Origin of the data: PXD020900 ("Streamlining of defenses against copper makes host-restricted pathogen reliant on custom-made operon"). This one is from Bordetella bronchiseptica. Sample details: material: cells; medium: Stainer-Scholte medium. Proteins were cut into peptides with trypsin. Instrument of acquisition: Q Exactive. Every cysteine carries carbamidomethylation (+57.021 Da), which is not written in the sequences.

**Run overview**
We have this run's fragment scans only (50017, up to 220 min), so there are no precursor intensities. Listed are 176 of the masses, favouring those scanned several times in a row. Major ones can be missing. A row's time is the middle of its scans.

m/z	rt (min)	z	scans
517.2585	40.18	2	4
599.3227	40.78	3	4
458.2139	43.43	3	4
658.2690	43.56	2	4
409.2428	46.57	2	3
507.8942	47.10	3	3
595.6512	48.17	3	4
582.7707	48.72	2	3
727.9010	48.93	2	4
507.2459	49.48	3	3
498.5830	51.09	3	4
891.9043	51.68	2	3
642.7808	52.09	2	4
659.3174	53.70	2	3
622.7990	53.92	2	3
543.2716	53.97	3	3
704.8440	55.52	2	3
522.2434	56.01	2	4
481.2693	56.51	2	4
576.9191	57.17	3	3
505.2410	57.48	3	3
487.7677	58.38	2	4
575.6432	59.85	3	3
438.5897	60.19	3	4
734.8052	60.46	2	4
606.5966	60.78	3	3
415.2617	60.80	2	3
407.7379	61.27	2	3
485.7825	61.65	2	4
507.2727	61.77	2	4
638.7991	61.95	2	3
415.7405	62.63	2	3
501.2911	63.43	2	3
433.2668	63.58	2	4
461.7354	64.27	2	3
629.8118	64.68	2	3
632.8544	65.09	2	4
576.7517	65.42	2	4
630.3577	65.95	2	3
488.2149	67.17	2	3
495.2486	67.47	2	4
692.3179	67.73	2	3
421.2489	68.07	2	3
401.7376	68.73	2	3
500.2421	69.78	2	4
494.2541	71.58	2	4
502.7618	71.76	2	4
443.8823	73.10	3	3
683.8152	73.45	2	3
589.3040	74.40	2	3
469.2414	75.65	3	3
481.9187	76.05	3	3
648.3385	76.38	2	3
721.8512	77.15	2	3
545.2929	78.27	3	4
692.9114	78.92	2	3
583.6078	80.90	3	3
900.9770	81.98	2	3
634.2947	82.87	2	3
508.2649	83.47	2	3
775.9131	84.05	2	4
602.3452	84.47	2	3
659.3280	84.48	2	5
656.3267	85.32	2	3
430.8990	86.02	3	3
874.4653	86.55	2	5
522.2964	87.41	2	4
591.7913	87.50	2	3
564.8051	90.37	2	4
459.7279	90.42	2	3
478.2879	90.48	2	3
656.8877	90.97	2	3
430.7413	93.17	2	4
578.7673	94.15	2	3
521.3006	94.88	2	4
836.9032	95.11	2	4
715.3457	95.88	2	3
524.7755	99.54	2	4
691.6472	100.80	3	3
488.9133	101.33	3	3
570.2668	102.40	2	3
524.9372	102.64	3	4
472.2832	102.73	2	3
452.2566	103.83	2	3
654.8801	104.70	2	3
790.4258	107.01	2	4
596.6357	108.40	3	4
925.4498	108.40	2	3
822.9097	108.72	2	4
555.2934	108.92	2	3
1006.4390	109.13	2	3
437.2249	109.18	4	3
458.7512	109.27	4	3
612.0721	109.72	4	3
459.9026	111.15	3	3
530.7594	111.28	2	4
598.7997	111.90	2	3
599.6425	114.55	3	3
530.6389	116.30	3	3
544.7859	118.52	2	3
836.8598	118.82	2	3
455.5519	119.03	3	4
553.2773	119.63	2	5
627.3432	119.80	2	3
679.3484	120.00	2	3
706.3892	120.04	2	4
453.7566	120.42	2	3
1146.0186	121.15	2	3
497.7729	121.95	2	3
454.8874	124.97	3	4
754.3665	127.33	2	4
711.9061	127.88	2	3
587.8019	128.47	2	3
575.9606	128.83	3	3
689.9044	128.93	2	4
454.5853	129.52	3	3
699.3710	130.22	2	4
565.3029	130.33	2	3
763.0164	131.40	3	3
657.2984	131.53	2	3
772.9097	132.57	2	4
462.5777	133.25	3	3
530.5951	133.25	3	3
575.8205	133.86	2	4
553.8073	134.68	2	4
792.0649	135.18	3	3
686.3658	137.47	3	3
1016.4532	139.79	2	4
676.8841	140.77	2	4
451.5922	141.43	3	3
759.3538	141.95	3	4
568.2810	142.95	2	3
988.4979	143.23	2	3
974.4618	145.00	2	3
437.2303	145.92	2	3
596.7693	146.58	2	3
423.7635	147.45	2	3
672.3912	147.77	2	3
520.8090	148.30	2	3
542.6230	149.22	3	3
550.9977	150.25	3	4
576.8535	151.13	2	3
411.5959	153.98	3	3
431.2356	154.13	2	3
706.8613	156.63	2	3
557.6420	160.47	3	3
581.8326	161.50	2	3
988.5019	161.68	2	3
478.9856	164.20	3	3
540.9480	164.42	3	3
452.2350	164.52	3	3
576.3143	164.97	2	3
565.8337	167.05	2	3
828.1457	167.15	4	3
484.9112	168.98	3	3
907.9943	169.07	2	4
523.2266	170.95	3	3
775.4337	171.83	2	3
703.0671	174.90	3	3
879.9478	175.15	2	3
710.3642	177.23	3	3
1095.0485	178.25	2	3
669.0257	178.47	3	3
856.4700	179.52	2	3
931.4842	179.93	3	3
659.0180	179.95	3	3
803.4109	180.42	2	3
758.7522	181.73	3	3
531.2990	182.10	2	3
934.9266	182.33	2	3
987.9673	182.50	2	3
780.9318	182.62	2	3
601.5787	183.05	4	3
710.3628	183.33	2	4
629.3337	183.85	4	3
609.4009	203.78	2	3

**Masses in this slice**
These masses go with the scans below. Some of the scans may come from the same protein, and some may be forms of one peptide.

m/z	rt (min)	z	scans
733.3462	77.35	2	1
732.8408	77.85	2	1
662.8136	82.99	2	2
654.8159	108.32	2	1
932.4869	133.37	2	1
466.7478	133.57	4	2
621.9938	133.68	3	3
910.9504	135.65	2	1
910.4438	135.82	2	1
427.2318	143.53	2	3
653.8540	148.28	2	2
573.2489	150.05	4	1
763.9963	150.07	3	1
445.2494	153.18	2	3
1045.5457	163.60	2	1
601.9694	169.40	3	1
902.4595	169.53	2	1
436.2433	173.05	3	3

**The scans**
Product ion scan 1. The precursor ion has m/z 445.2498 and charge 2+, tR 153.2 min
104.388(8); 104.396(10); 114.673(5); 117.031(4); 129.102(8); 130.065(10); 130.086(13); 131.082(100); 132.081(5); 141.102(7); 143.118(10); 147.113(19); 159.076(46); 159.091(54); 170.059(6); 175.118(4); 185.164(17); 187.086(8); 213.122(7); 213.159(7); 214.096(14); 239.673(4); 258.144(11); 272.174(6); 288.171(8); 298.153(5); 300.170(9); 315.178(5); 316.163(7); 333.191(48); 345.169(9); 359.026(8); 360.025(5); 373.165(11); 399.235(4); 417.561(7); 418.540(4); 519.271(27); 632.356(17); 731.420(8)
Leading candidate: SAVLWWK (confident, 99%)
Protein: Transferase (BB3164, A0A0H3LQH5)
Peak assignments: 129.102 y1-H2O+, 130.086 y1-NH3+, 131.082 a2+, 147.113 y1+, 159.076 b2+, 159.091 imm. W, 185.164 internal VL-CO, 213.159 internal VL, 258.144 b3+, 272.174 internal LW-CO, 300.170 internal LW, 316.163 y2-NH3+, 333.191 y2+, 345.169 internal WW-CO, 373.165 internal WW, 519.271 y3+, 632.356 y4+, 731.420 y5+

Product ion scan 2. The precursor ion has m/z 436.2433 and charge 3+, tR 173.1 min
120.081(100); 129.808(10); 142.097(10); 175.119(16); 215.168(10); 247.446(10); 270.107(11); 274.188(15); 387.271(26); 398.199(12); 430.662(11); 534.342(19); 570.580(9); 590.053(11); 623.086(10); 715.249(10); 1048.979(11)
Leading candidate: KPGDIDFFIVR (confident, 99%)
Protein: D-malate dehydrogenase (decarboxylating) (L490_1677, A0ABR4REE9)
Peak assignments: 120.081 imm. F, 175.119 y1+, 270.107 internal PGD, 274.188 y2+, 387.271 y3+, 398.199 b4+, 534.342 y4+

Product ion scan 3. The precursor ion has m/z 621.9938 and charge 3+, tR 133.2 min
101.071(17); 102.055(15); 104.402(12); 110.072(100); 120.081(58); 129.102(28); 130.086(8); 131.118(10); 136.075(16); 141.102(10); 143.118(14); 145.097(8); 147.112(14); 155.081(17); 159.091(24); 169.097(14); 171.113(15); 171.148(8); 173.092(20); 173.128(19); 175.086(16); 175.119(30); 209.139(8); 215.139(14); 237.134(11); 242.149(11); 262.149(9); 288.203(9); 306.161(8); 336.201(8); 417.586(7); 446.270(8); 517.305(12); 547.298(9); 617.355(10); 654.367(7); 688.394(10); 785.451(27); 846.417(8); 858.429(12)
Leading candidate: VHTHLSEQFPAISELR (fairly confident, 90%)
Protein: Transferase (BB3164, A0A0H3LQH5)
Peak assignments: 101.071 imm. Q, 102.055 imm. E, 110.072 imm. H, 120.081 imm. F, 175.119 y1+, 209.139 a2+, 237.134 b2+, 288.203 y2+, 617.355 y5+, 688.394 y6+, 785.451 y7+
Further peaks fit a co-eluting peptide: VVHVFTHDSIGLGEDGPTHQSIEHAASLR (5+, m/z 622.71): 336.201 b3+, 446.270 y4+, 517.305 y5+, 654.367 y6+

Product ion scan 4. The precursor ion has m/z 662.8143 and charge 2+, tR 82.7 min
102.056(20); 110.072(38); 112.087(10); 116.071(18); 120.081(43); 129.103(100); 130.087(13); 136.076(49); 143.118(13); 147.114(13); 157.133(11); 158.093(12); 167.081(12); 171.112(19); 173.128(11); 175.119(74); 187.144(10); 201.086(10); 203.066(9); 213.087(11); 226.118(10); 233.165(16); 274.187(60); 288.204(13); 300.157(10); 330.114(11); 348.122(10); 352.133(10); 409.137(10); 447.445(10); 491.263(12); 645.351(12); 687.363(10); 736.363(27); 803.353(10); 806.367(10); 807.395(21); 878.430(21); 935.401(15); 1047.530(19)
Leading candidate: VAEM(+15.99)AASYPDVR (confident, 99%)
Protein: D-malate dehydrogenase (decarboxylating) (L490_1677, A0ABR4REE9)
Peak assignments: 102.056 imm. E, 112.087 imm. R-NH3, 136.076 imm. Y, 143.118 a2+, 158.093 y1-NH3+, 171.112 b2+, 175.119 y1+, 274.187 y2+, 300.157 b3+, 330.114 internal AEM(+15.99)-H2O, 348.122 internal AEM(+15.99), 736.363 y6+, 807.395 y7+, 878.430 y8+

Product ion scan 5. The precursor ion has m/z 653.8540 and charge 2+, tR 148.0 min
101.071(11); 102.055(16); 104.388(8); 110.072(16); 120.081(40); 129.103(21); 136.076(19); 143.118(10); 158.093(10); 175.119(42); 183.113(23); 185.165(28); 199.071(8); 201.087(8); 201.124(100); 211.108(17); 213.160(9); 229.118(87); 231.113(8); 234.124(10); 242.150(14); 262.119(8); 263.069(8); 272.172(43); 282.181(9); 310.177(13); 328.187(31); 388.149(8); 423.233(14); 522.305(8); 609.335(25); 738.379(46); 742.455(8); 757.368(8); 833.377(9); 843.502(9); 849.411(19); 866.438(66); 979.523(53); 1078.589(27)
Leading candidate: EVVIQESVFTR (confident, 99%)
Protein: D-malate dehydrogenase (decarboxylating) (L490_1677, A0ABR4REE9)
Peak assignments: 101.071 imm. Q, 102.055 a1+, 120.081 imm. F, 158.093 y1-NH3+, 175.119 y1+, 185.165 internal VI-CO, 201.124 a2+, 211.108 b2-H2O+, 213.160 internal VI, 229.118 b2+, 242.150 internal IQ, 310.177 b3-H2O+, 328.187 b3+, 423.233 y3+, 522.305 y4+, 609.335 y5+, 738.379 y6+, 849.411 y7-NH3+, 866.438 y7+, 979.523 y8+, 1078.589 y9+

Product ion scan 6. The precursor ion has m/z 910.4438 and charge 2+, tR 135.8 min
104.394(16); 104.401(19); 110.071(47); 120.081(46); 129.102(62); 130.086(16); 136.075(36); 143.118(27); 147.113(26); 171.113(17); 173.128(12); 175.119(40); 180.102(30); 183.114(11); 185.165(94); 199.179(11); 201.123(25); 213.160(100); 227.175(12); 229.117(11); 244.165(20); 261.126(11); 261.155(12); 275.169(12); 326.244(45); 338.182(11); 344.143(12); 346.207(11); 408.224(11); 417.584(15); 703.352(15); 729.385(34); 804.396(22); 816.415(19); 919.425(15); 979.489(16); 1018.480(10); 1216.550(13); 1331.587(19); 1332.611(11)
Leading candidate: VLLVDDM(+15.99)VDTGHTFNK (confident, 99%)
Protein: Transferase (BB3164, A0A0H3LQH5)
Peak assignments: 110.071 imm. H, 120.081 imm. F, 129.102 y1-H2O+, 130.086 y1-NH3+, 147.113 y1+, 185.165 a2+, 199.179 internal LL-CO, 213.160 b2+, 227.175 internal LL, 261.155 y2+, 326.244 b3+, 408.224 y3+, 703.352 y6+, 804.396 y7+, 919.425 y8+, 1216.550 y11-CH4SO+, 1331.587 y12-CH4SO+

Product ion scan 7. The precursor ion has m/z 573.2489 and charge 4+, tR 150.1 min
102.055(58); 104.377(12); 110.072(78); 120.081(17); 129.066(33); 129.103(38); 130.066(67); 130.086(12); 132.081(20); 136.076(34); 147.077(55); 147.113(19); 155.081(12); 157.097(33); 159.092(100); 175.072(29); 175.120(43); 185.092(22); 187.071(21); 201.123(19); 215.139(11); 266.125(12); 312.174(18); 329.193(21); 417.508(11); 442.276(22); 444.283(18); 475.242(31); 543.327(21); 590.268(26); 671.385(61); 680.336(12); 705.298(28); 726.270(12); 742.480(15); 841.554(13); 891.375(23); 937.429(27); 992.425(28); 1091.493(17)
Leading candidate: SSPSSDDSHLWVTWDDYHR (confident, 99%)
Protein: Transferase (BB3164, A0A0H3LQH5)
Peak assignments: 110.072 imm. H, 136.076 imm. Y, 147.077 a2+, 157.097 internal SP-CO, 159.092 imm. W, 175.072 b2+, 175.120 y1+, 185.092 internal SP, 201.123 internal VT, 475.242 y3+, 590.268 y4+, 705.298 y5+, 891.375 y6+, 992.425 y7+, 1091.493 y8+

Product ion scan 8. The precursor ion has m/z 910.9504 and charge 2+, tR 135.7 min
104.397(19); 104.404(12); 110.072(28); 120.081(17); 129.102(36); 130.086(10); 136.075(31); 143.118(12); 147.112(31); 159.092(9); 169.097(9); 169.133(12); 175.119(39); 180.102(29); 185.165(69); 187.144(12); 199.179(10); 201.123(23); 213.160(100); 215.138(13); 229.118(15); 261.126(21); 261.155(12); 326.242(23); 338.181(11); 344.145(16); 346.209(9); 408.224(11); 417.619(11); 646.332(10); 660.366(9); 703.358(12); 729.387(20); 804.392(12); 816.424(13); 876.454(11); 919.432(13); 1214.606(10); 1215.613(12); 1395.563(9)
Leading candidate: VLLVDDM(+15.99)VDTGHTFNK via the M+1 peak (confident, 99%)
Protein: Transferase (BB3164, A0A0H3LQH5)
Peak assignments: 110.072 imm. H, 120.081 imm. F, 129.102 y1-H2O+, 130.086 y1-NH3+, 147.112 y1+, 185.165 a2+, 213.160 b2+, 261.155 y2+, 326.242 b3+, 408.224 y3+, 646.332 y5+, 703.358 y6+, 804.392 y7+, 919.432 y8+, 1395.563 y12+

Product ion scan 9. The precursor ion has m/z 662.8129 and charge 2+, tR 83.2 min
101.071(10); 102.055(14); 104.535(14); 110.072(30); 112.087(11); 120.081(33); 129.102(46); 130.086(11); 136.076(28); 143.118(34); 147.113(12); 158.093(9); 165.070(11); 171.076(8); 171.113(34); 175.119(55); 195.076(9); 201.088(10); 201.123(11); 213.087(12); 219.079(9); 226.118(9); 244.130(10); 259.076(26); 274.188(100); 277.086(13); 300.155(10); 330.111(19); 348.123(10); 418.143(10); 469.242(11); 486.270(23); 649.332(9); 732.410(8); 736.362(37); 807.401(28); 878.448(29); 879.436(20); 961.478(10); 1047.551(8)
The same precursor as scan 4. Shared peaks include scan 4's b2+, b3+, y1+, y2+, y6+ and y7+.
Leading candidate: VAEM(+15.99)AASYPDVR (confident, 99%)
Protein: D-malate dehydrogenase (decarboxylating) (L490_1677, A0ABR4REE9)
Peak assignments: 102.055 imm. E, 112.087 imm. R-NH3, 136.076 imm. Y, 143.118 a2+, 158.093 y1-NH3+, 171.113 b2+, 175.119 y1+, 201.088 internal AE, 213.087 internal PD, 219.079 internal M(+15.99)A, 259.076 internal EM(+15.99)-H2O, 274.188 y2+, 277.086 internal EM(+15.99), 300.155 b3+, 330.111 internal AEM(+15.99)-H2O, 348.123 internal AEM(+15.99), 469.242 y4-NH3+, 486.270 y4+, 649.332 y5+, 736.362 y6+, 807.401 y7+, 961.478 y9-CH4SO+

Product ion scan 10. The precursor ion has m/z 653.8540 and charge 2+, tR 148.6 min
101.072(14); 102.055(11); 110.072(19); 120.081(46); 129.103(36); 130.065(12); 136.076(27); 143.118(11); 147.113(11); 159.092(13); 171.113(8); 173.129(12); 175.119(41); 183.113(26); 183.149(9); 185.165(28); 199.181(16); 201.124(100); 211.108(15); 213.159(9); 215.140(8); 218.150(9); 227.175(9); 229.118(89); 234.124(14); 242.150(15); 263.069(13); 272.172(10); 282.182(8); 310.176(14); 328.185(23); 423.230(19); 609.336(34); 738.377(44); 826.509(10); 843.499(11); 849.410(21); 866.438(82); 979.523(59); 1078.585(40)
Same precursor as scan 5. Recurring here: that scan's b2+, b3+, y1+, y5+, y6+, y7+, y8+ and y9+.
Leading candidate: EVVIQESVFTR (confident, 99%)
Protein: D-malate dehydrogenase (decarboxylating) (L490_1677, A0ABR4REE9)
Peak assignments: 101.072 imm. Q, 102.055 a1+, 120.081 imm. F, 175.119 y1+, 185.165 internal VI-CO, 201.124 a2+, 211.108 b2-H2O+, 213.159 internal VI, 229.118 b2+, 242.150 internal IQ, 310.176 b3-H2O+, 328.185 b3+, 609.336 y5+, 738.377 y6+, 849.410 y7-NH3+, 866.438 y7+, 979.523 y8+, 1078.585 y9+

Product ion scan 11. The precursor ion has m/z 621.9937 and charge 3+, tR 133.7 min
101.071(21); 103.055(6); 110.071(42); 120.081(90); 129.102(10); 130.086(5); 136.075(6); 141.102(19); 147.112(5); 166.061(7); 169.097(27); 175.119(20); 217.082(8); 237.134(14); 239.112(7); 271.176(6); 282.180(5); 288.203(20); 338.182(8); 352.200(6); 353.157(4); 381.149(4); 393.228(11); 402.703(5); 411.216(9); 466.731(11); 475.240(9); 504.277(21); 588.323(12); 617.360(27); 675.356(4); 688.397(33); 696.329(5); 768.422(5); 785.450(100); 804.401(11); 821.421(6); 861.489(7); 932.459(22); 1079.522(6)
The same precursor as scan 3. The peaks in common include that scan's b2+, y1+, y2+, y5+, y6+ and y7+.
Leading candidate: VHTHLSEQFPAISELR (confident, 99%)
Protein: Transferase (BB3164, A0A0H3LQH5)
Peak assignments: 101.071 imm. Q, 110.071 imm. H, 120.081 imm. F, 141.102 internal PA-CO, 169.097 internal PA, 175.119 y1+, 217.082 internal SE, 237.134 b2+, 239.112 internal HT, 271.176 y2-NH3+, 282.180 internal PAI, 288.203 y2+, 338.182 b3+, 352.200 internal THL, 393.228 y7++, 402.703 b7++, 466.731 b8++, 475.240 b4+, 504.277 y4+, 588.323 b5+, 617.360 y5+, 675.356 b6+, 688.397 y6+, 768.422 y7-NH3+, 785.450 y7+, 804.401 b7+, 932.459 b8+, 1079.522 b9+

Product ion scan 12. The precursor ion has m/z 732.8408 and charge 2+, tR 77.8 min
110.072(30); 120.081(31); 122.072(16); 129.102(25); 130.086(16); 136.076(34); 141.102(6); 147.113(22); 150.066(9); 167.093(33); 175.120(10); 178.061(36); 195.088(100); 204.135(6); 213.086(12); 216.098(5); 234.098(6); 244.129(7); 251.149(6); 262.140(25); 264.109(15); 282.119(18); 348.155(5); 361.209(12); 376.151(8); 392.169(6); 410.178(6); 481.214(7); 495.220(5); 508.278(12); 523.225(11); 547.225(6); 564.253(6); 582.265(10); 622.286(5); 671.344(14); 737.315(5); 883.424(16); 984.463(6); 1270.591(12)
Leading candidate: GHSQATPDYFVDK (confident, 99%)
Protein: Transferase (BB3164, A0A0H3LQH5)
Peak assignments: 110.072 imm. H, 120.081 imm. F, 129.102 y1-H2O+, 130.086 y1-NH3+, 136.076 imm. Y, 147.113 y1+, 167.093 a2+, 195.088 b2+, 213.086 internal PD, 216.098 internal SQ, 244.129 y2-H2O+, 262.140 y2+, 264.109 b3-H2O+, 282.119 b3+, 361.209 y3+, 376.151 internal PDY, 392.169 b4-H2O+, 410.178 b4+, 481.214 b5+, 508.278 y4+, 564.253 b6-H2O+, 582.265 b6+, 622.286 internal PDYFV, 671.344 y5+, 737.315 internal PDYFVD, 883.424 y7+, 984.463 y8+, 1270.591 y11+

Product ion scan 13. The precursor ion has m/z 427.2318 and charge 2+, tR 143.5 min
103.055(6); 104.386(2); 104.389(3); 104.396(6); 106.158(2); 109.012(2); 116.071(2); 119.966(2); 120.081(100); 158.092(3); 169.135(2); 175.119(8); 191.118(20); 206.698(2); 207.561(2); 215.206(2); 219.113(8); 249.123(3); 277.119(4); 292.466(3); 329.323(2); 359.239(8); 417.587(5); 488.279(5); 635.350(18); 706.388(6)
Leading candidate: FAFELAR (confident, 99%)
Protein: D-malate dehydrogenase (decarboxylating) (L490_1677, A0ABR4REE9)
Peak assignments: 120.081 imm. F, 158.092 y1-NH3+, 175.119 y1+, 191.118 a2+, 219.113 b2+, 249.123 internal FE-CO, 277.119 internal FE, 359.239 y3+, 488.279 y4+, 635.350 y5+, 706.388 y6+

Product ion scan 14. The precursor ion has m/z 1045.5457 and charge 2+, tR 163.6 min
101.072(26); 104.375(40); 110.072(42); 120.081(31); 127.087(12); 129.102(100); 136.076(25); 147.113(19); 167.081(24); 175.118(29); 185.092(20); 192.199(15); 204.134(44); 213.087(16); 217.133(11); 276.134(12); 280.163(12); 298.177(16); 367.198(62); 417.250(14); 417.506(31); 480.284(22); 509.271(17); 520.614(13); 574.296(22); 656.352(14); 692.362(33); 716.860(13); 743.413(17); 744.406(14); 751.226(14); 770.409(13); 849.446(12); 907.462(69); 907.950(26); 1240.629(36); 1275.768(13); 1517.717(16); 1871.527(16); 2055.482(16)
Leading candidate: KFPSLFEPVHGSAPDIYGK via the M+1 peak (fairly confident, 90%)
Protein: D-malate dehydrogenase (decarboxylating) (L490_1677, A0ABR4REE9)
Peak assignments: 110.072 imm. H, 120.081 imm. F, 129.102 y1-H2O+, 136.076 imm. Y, 147.113 y1+, 204.134 y2+, 280.163 internal PSL-H2O, 298.177 internal PSL, 367.198 y3+, 480.284 y4+, 692.362 y6+, 849.446 b7+, 907.462 y9+, 1240.629 y12+

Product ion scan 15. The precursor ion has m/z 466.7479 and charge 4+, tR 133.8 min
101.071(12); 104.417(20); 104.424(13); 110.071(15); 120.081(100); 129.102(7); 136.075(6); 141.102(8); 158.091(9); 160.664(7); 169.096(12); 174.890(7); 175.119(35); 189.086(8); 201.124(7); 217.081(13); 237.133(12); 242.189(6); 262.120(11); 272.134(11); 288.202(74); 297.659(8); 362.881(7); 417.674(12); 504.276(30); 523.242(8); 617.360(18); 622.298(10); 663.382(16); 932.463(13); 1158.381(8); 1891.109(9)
The same neutral mass as scan 3, at another charge. The peaks in common include that scan's b2+, y1+, y2+ and y5+.
Leading candidate: VHTHLSEQFPAISELR (fairly confident, 90%)
Protein: Transferase (BB3164, A0A0H3LQH5)
Peak assignments: 101.071 imm. Q, 110.071 imm. H, 120.081 imm. F, 141.102 internal PA-CO, 158.091 y1-NH3+, 169.096 internal PA, 175.119 y1+, 189.086 internal SE-CO, 201.124 internal LS, 217.081 internal SE, 237.133 b2+, 288.202 y2+, 504.276 y4+, 617.360 y5+, 932.463 b8+

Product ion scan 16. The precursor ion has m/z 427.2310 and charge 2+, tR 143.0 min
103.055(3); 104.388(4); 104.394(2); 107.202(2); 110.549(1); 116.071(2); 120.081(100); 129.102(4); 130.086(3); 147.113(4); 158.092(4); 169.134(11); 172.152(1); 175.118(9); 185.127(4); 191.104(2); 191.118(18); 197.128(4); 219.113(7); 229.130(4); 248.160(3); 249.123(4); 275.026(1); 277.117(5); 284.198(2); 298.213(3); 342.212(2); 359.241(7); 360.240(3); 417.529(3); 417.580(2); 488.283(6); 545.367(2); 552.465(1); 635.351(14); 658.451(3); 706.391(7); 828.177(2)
Same precursor as scan 13. The peaks in common include scan 13's b2+, y1+, y3+, y4+, y5+ and y6+.
Leading candidate: FAFELAR (confident, 99%)
Protein: D-malate dehydrogenase (decarboxylating) (L490_1677, A0ABR4REE9)
Peak assignments: 120.081 imm. F, 158.092 y1-NH3+, 175.118 y1+, 185.127 internal LA, 191.118 a2+, 219.113 b2+, 229.130 y2-NH3+, 249.123 internal FE-CO, 277.117 internal FE, 342.212 y3-NH3+, 359.241 y3+, 488.283 y4+, 635.351 y5+, 706.391 y6+

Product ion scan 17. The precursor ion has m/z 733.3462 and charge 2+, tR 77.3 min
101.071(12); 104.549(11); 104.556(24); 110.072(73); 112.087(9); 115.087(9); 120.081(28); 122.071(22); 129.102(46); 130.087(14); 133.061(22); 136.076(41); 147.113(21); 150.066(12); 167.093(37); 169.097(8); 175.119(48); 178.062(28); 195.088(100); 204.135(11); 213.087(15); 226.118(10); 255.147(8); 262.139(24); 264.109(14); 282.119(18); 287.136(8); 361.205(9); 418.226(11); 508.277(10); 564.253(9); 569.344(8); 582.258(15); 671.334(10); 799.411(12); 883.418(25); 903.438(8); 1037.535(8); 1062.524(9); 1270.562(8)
Leading candidate: GHSQATPDYFVDK via the M+1 peak (confident, 99%)
Protein: Transferase (BB3164, A0A0H3LQH5)
Peak assignments: 101.071 imm. Q, 110.072 imm. H, 120.081 imm. F, 129.102 y1-H2O+, 130.087 y1-NH3+, 136.076 imm. Y, 147.113 y1+, 167.093 a2+, 195.088 b2+, 213.087 internal PD, 262.139 y2+, 264.109 b3-H2O+, 282.119 b3+, 287.136 internal SQA, 361.205 y3+, 508.277 y4+, 564.253 b6-H2O+, 582.258 b6+, 671.334 y5+, 883.418 y7+

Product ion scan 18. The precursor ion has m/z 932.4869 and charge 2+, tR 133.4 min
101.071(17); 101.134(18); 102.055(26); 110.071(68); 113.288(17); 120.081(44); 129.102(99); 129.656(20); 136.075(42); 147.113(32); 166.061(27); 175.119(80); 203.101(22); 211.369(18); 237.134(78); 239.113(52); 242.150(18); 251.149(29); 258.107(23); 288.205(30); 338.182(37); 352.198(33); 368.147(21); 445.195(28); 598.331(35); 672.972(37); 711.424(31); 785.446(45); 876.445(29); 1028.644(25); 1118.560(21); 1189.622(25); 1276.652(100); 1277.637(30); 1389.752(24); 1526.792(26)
Same neutral mass as scan 11, in a different charge state and at about the same time. Recurring here: scan 11's b2+, b3+, y1+, y2+ and y7+.
Leading candidate: VHTHLSEQFPAISELR (confident, 99%)
Protein: Transferase (BB3164, A0A0H3LQH5)
Peak assignments: 101.071 imm. Q, 102.055 imm. E, 110.071 imm. H, 120.081 imm. F, 175.119 y1+, 237.134 b2+, 239.113 internal HT, 251.149 internal HL, 258.107 internal EQ, 288.205 y2+, 338.182 b3+, 352.198 internal THL, 785.446 y7+, 1189.622 y10+, 1276.652 y11+, 1389.752 y12+, 1526.792 y13+

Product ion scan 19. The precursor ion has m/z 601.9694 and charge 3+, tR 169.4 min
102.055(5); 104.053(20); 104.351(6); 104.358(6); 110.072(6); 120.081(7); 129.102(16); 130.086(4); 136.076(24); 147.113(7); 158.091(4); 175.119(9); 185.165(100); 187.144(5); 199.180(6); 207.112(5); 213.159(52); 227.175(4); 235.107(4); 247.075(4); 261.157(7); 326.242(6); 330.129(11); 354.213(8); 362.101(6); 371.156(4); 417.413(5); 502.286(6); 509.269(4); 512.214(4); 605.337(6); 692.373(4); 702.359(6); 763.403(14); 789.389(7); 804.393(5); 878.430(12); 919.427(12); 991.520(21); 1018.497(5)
Against scan 6, this peptide measures about 15.99 Da lighter. Recurring here: that scan's b2+, b3+, y1+, y2+, y7+ and y8+.
Leading candidate: VLLVDDMVDTGHTFNK (confident, 99%)
Protein: Transferase (BB3164, A0A0H3LQH5)
Peak assignments: 104.053 imm. M, 110.072 imm. H, 120.081 imm. F, 129.102 y1-H2O+, 130.086 y1-NH3+, 147.113 y1+, 185.165 a2+, 199.180 internal LL-CO, 213.159 b2+, 227.175 internal LL, 247.075 internal DM, 261.157 y2+, 326.242 b3+, 330.129 internal VDD, 362.101 internal DDM, 509.269 y4+, 804.393 y7+, 919.427 y8+, 1018.497 y9+
Further peaks fit a co-eluting peptide: IVLDASFSPVR (2+, m/z 602.34): 175.119 y1+, 605.337 y5+, 692.373 y6+, 763.403 y7+, 878.430 y8+, 991.520 y9+

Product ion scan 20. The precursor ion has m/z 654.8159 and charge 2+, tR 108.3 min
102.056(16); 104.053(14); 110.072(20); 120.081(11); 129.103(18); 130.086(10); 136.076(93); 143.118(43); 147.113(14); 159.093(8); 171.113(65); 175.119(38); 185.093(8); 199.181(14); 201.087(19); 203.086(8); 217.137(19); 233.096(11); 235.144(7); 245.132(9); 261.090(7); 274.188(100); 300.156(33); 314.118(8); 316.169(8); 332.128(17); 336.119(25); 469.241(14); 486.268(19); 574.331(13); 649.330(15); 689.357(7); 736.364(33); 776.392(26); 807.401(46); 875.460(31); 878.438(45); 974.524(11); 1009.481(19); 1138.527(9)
Compared with scan 9, the neutral mass is about 15.99 Da lighter. The peaks in common include that scan's b2+, b3+, y1+, y2+, y4+, y5+, y6+ and y7+.
Leading candidate: VAEMAASYPDVR (confident, 99%)
Protein: D-malate dehydrogenase (decarboxylating) (L490_1677, A0ABR4REE9)
Peak assignments: 102.056 imm. E, 104.053 imm. M, 136.076 imm. Y, 143.118 a2+, 171.113 b2+, 175.119 y1+, 201.087 internal AE, 203.086 internal MA, 233.096 internal EM-CO, 261.090 internal EM, 274.188 y2+, 300.156 b3+, 314.118 internal AEM-H2O, 332.128 internal AEM, 469.241 y4-NH3+, 486.268 y4+, 649.330 y5+, 736.364 y6+, 807.401 y7+, 878.438 y8+, 1009.481 y9+, 1138.527 y10+
Further peaks fit a co-eluting peptide: GDYVVSDATLNR (2+, m/z 655.32): 336.119 b3+, 574.331 y5+, 689.357 y6+, 776.392 y7+, 875.460 y8+, 974.524 y9+

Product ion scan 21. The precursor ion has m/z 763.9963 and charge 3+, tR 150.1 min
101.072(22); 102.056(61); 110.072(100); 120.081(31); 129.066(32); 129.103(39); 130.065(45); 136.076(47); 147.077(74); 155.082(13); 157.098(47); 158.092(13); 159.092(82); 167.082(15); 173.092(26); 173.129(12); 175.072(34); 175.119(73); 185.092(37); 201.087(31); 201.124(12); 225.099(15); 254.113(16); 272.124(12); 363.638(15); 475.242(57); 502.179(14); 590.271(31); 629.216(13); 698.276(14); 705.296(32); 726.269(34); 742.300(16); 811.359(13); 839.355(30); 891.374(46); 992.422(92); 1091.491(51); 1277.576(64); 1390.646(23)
The same neutral mass as scan 7, at another charge and at about the same time. Shared peaks include scan 7's b2+, y1+, y3+, y4+, y5+, y6+, y7+ and y8+.
Leading candidate: SSPSSDDSHLWVTWDDYHR (confident, 99%)
Protein: Transferase (BB3164, A0A0H3LQH5)
Peak assignments: 110.072 imm. H, 136.076 imm. Y, 147.077 a2+, 157.098 internal SP-CO, 158.092 y1-NH3+, 159.092 imm. W, 167.082 internal SP-H2O, 173.129 internal VT-CO, 175.072 b2+, 175.119 y1+, 185.092 internal SP, 201.124 internal VT, 225.099 internal SH, 254.113 b3-H2O+, 272.124 b3+, 475.242 y3+, 502.179 internal PSSDD, 590.271 y4+, 705.296 y5+, 891.374 y6+, 992.422 y7+, 1091.491 y8+, 1277.576 y9+, 1390.646 y10+

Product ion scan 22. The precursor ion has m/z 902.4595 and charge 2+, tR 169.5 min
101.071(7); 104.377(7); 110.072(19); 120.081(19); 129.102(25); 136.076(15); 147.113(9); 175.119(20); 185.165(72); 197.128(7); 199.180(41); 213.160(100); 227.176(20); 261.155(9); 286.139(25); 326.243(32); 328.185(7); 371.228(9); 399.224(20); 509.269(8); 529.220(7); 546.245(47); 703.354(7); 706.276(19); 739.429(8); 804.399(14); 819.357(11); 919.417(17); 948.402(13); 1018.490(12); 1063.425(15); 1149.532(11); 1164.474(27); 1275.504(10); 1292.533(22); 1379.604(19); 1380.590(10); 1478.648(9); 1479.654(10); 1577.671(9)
The same neutral mass as scan 19, in a different charge state and at about the same time. The peaks in common include that scan's b2+, b3+, y1+, y2+, y4+, y7+, y8+ and y9+.
Leading candidate: VLLVDDMVDTGHTFNK (fairly confident, 90%)
Protein: Transferase (BB3164, A0A0H3LQH5)
Peak assignments: 110.072 imm. H, 120.081 imm. F, 129.102 y1-H2O+, 147.113 y1+, 185.165 a2+, 213.160 b2+, 261.155 y2+, 326.243 b3+, 328.185 internal LVD, 509.269 y4+, 703.354 y6+, 804.399 y7+, 919.417 y8+, 1018.490 y9+, 1149.532 y10+, 1379.604 y12+, 1478.648 y13+, 1479.654 y13+ isotope
Further peaks fit a co-eluting peptide: LLDGLQTDELCPCNR (2+, m/z 902.42): 175.119 y1+, 227.176 b2+, 399.224 b4+, 546.245 y4+, 706.276 y5+, 819.357 y6+, 948.402 y7+, 1063.425 y8+, 1164.474 y9+, 1292.533 y10+, 1577.671 y13+

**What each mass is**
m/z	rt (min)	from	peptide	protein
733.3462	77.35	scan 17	GHSQATPDYFVDK via the M+1 peak	Transferase (A0A0H3LQH5)
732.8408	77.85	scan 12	GHSQATPDYFVDK	Transferase (A0A0H3LQH5)
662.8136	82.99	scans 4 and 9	VAEM(+15.99)AASYPDVR	D-malate dehydrogenase (decarboxylating) (A0ABR4REE9)
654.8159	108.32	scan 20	VAEMAASYPDVR	D-malate dehydrogenase (decarboxylating) (A0ABR4REE9)
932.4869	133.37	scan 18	VHTHLSEQFPAISELR	Transferase (A0A0H3LQH5)
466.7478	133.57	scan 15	VHTHLSEQFPAISELR	Transferase (A0A0H3LQH5)
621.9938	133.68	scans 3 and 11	VHTHLSEQFPAISELR	Transferase (A0A0H3LQH5)
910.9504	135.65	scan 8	VLLVDDM(+15.99)VDTGHTFNK via the M+1 peak	Transferase (A0A0H3LQH5)
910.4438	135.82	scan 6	VLLVDDM(+15.99)VDTGHTFNK	Transferase (A0A0H3LQH5)
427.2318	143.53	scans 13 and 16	FAFELAR	D-malate dehydrogenase (decarboxylating) (A0ABR4REE9)
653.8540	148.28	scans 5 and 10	EVVIQESVFTR	D-malate dehydrogenase (decarboxylating) (A0ABR4REE9)
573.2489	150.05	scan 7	SSPSSDDSHLWVTWDDYHR	Transferase (A0A0H3LQH5)
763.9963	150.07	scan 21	SSPSSDDSHLWVTWDDYHR	Transferase (A0A0H3LQH5)
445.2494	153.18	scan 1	SAVLWWK	Transferase (A0A0H3LQH5)
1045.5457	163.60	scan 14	KFPSLFEPVHGSAPDIYGK via the M+1 peak	D-malate dehydrogenase (decarboxylating) (A0ABR4REE9)
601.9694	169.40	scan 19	VLLVDDMVDTGHTFNK	Transferase (A0A0H3LQH5)
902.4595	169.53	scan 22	VLLVDDMVDTGHTFNK	Transferase (A0A0H3LQH5)
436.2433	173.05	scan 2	KPGDIDFFIVR	D-malate dehydrogenase (decarboxylating) (A0ABR4REE9)

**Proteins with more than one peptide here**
- Scans 1, 3, 6, 7, 8, 11, 12, 15, 17, 18, 19, 21 and 22: 5 peptides of Transferase (BB3164, A0A0H3LQH5). These scans cover residues 2-20 and 97-148 of its 179 residues.
- Scans 2, 4, 5, 9, 10, 13, 14, 16 and 20: 5 peptides of D-malate dehydrogenase (decarboxylating) (L490_1677, A0ABR4REE9). These scans cover residues 122-132, 153-163, 172-178, 204-215 and 272-290 of its 355 residues.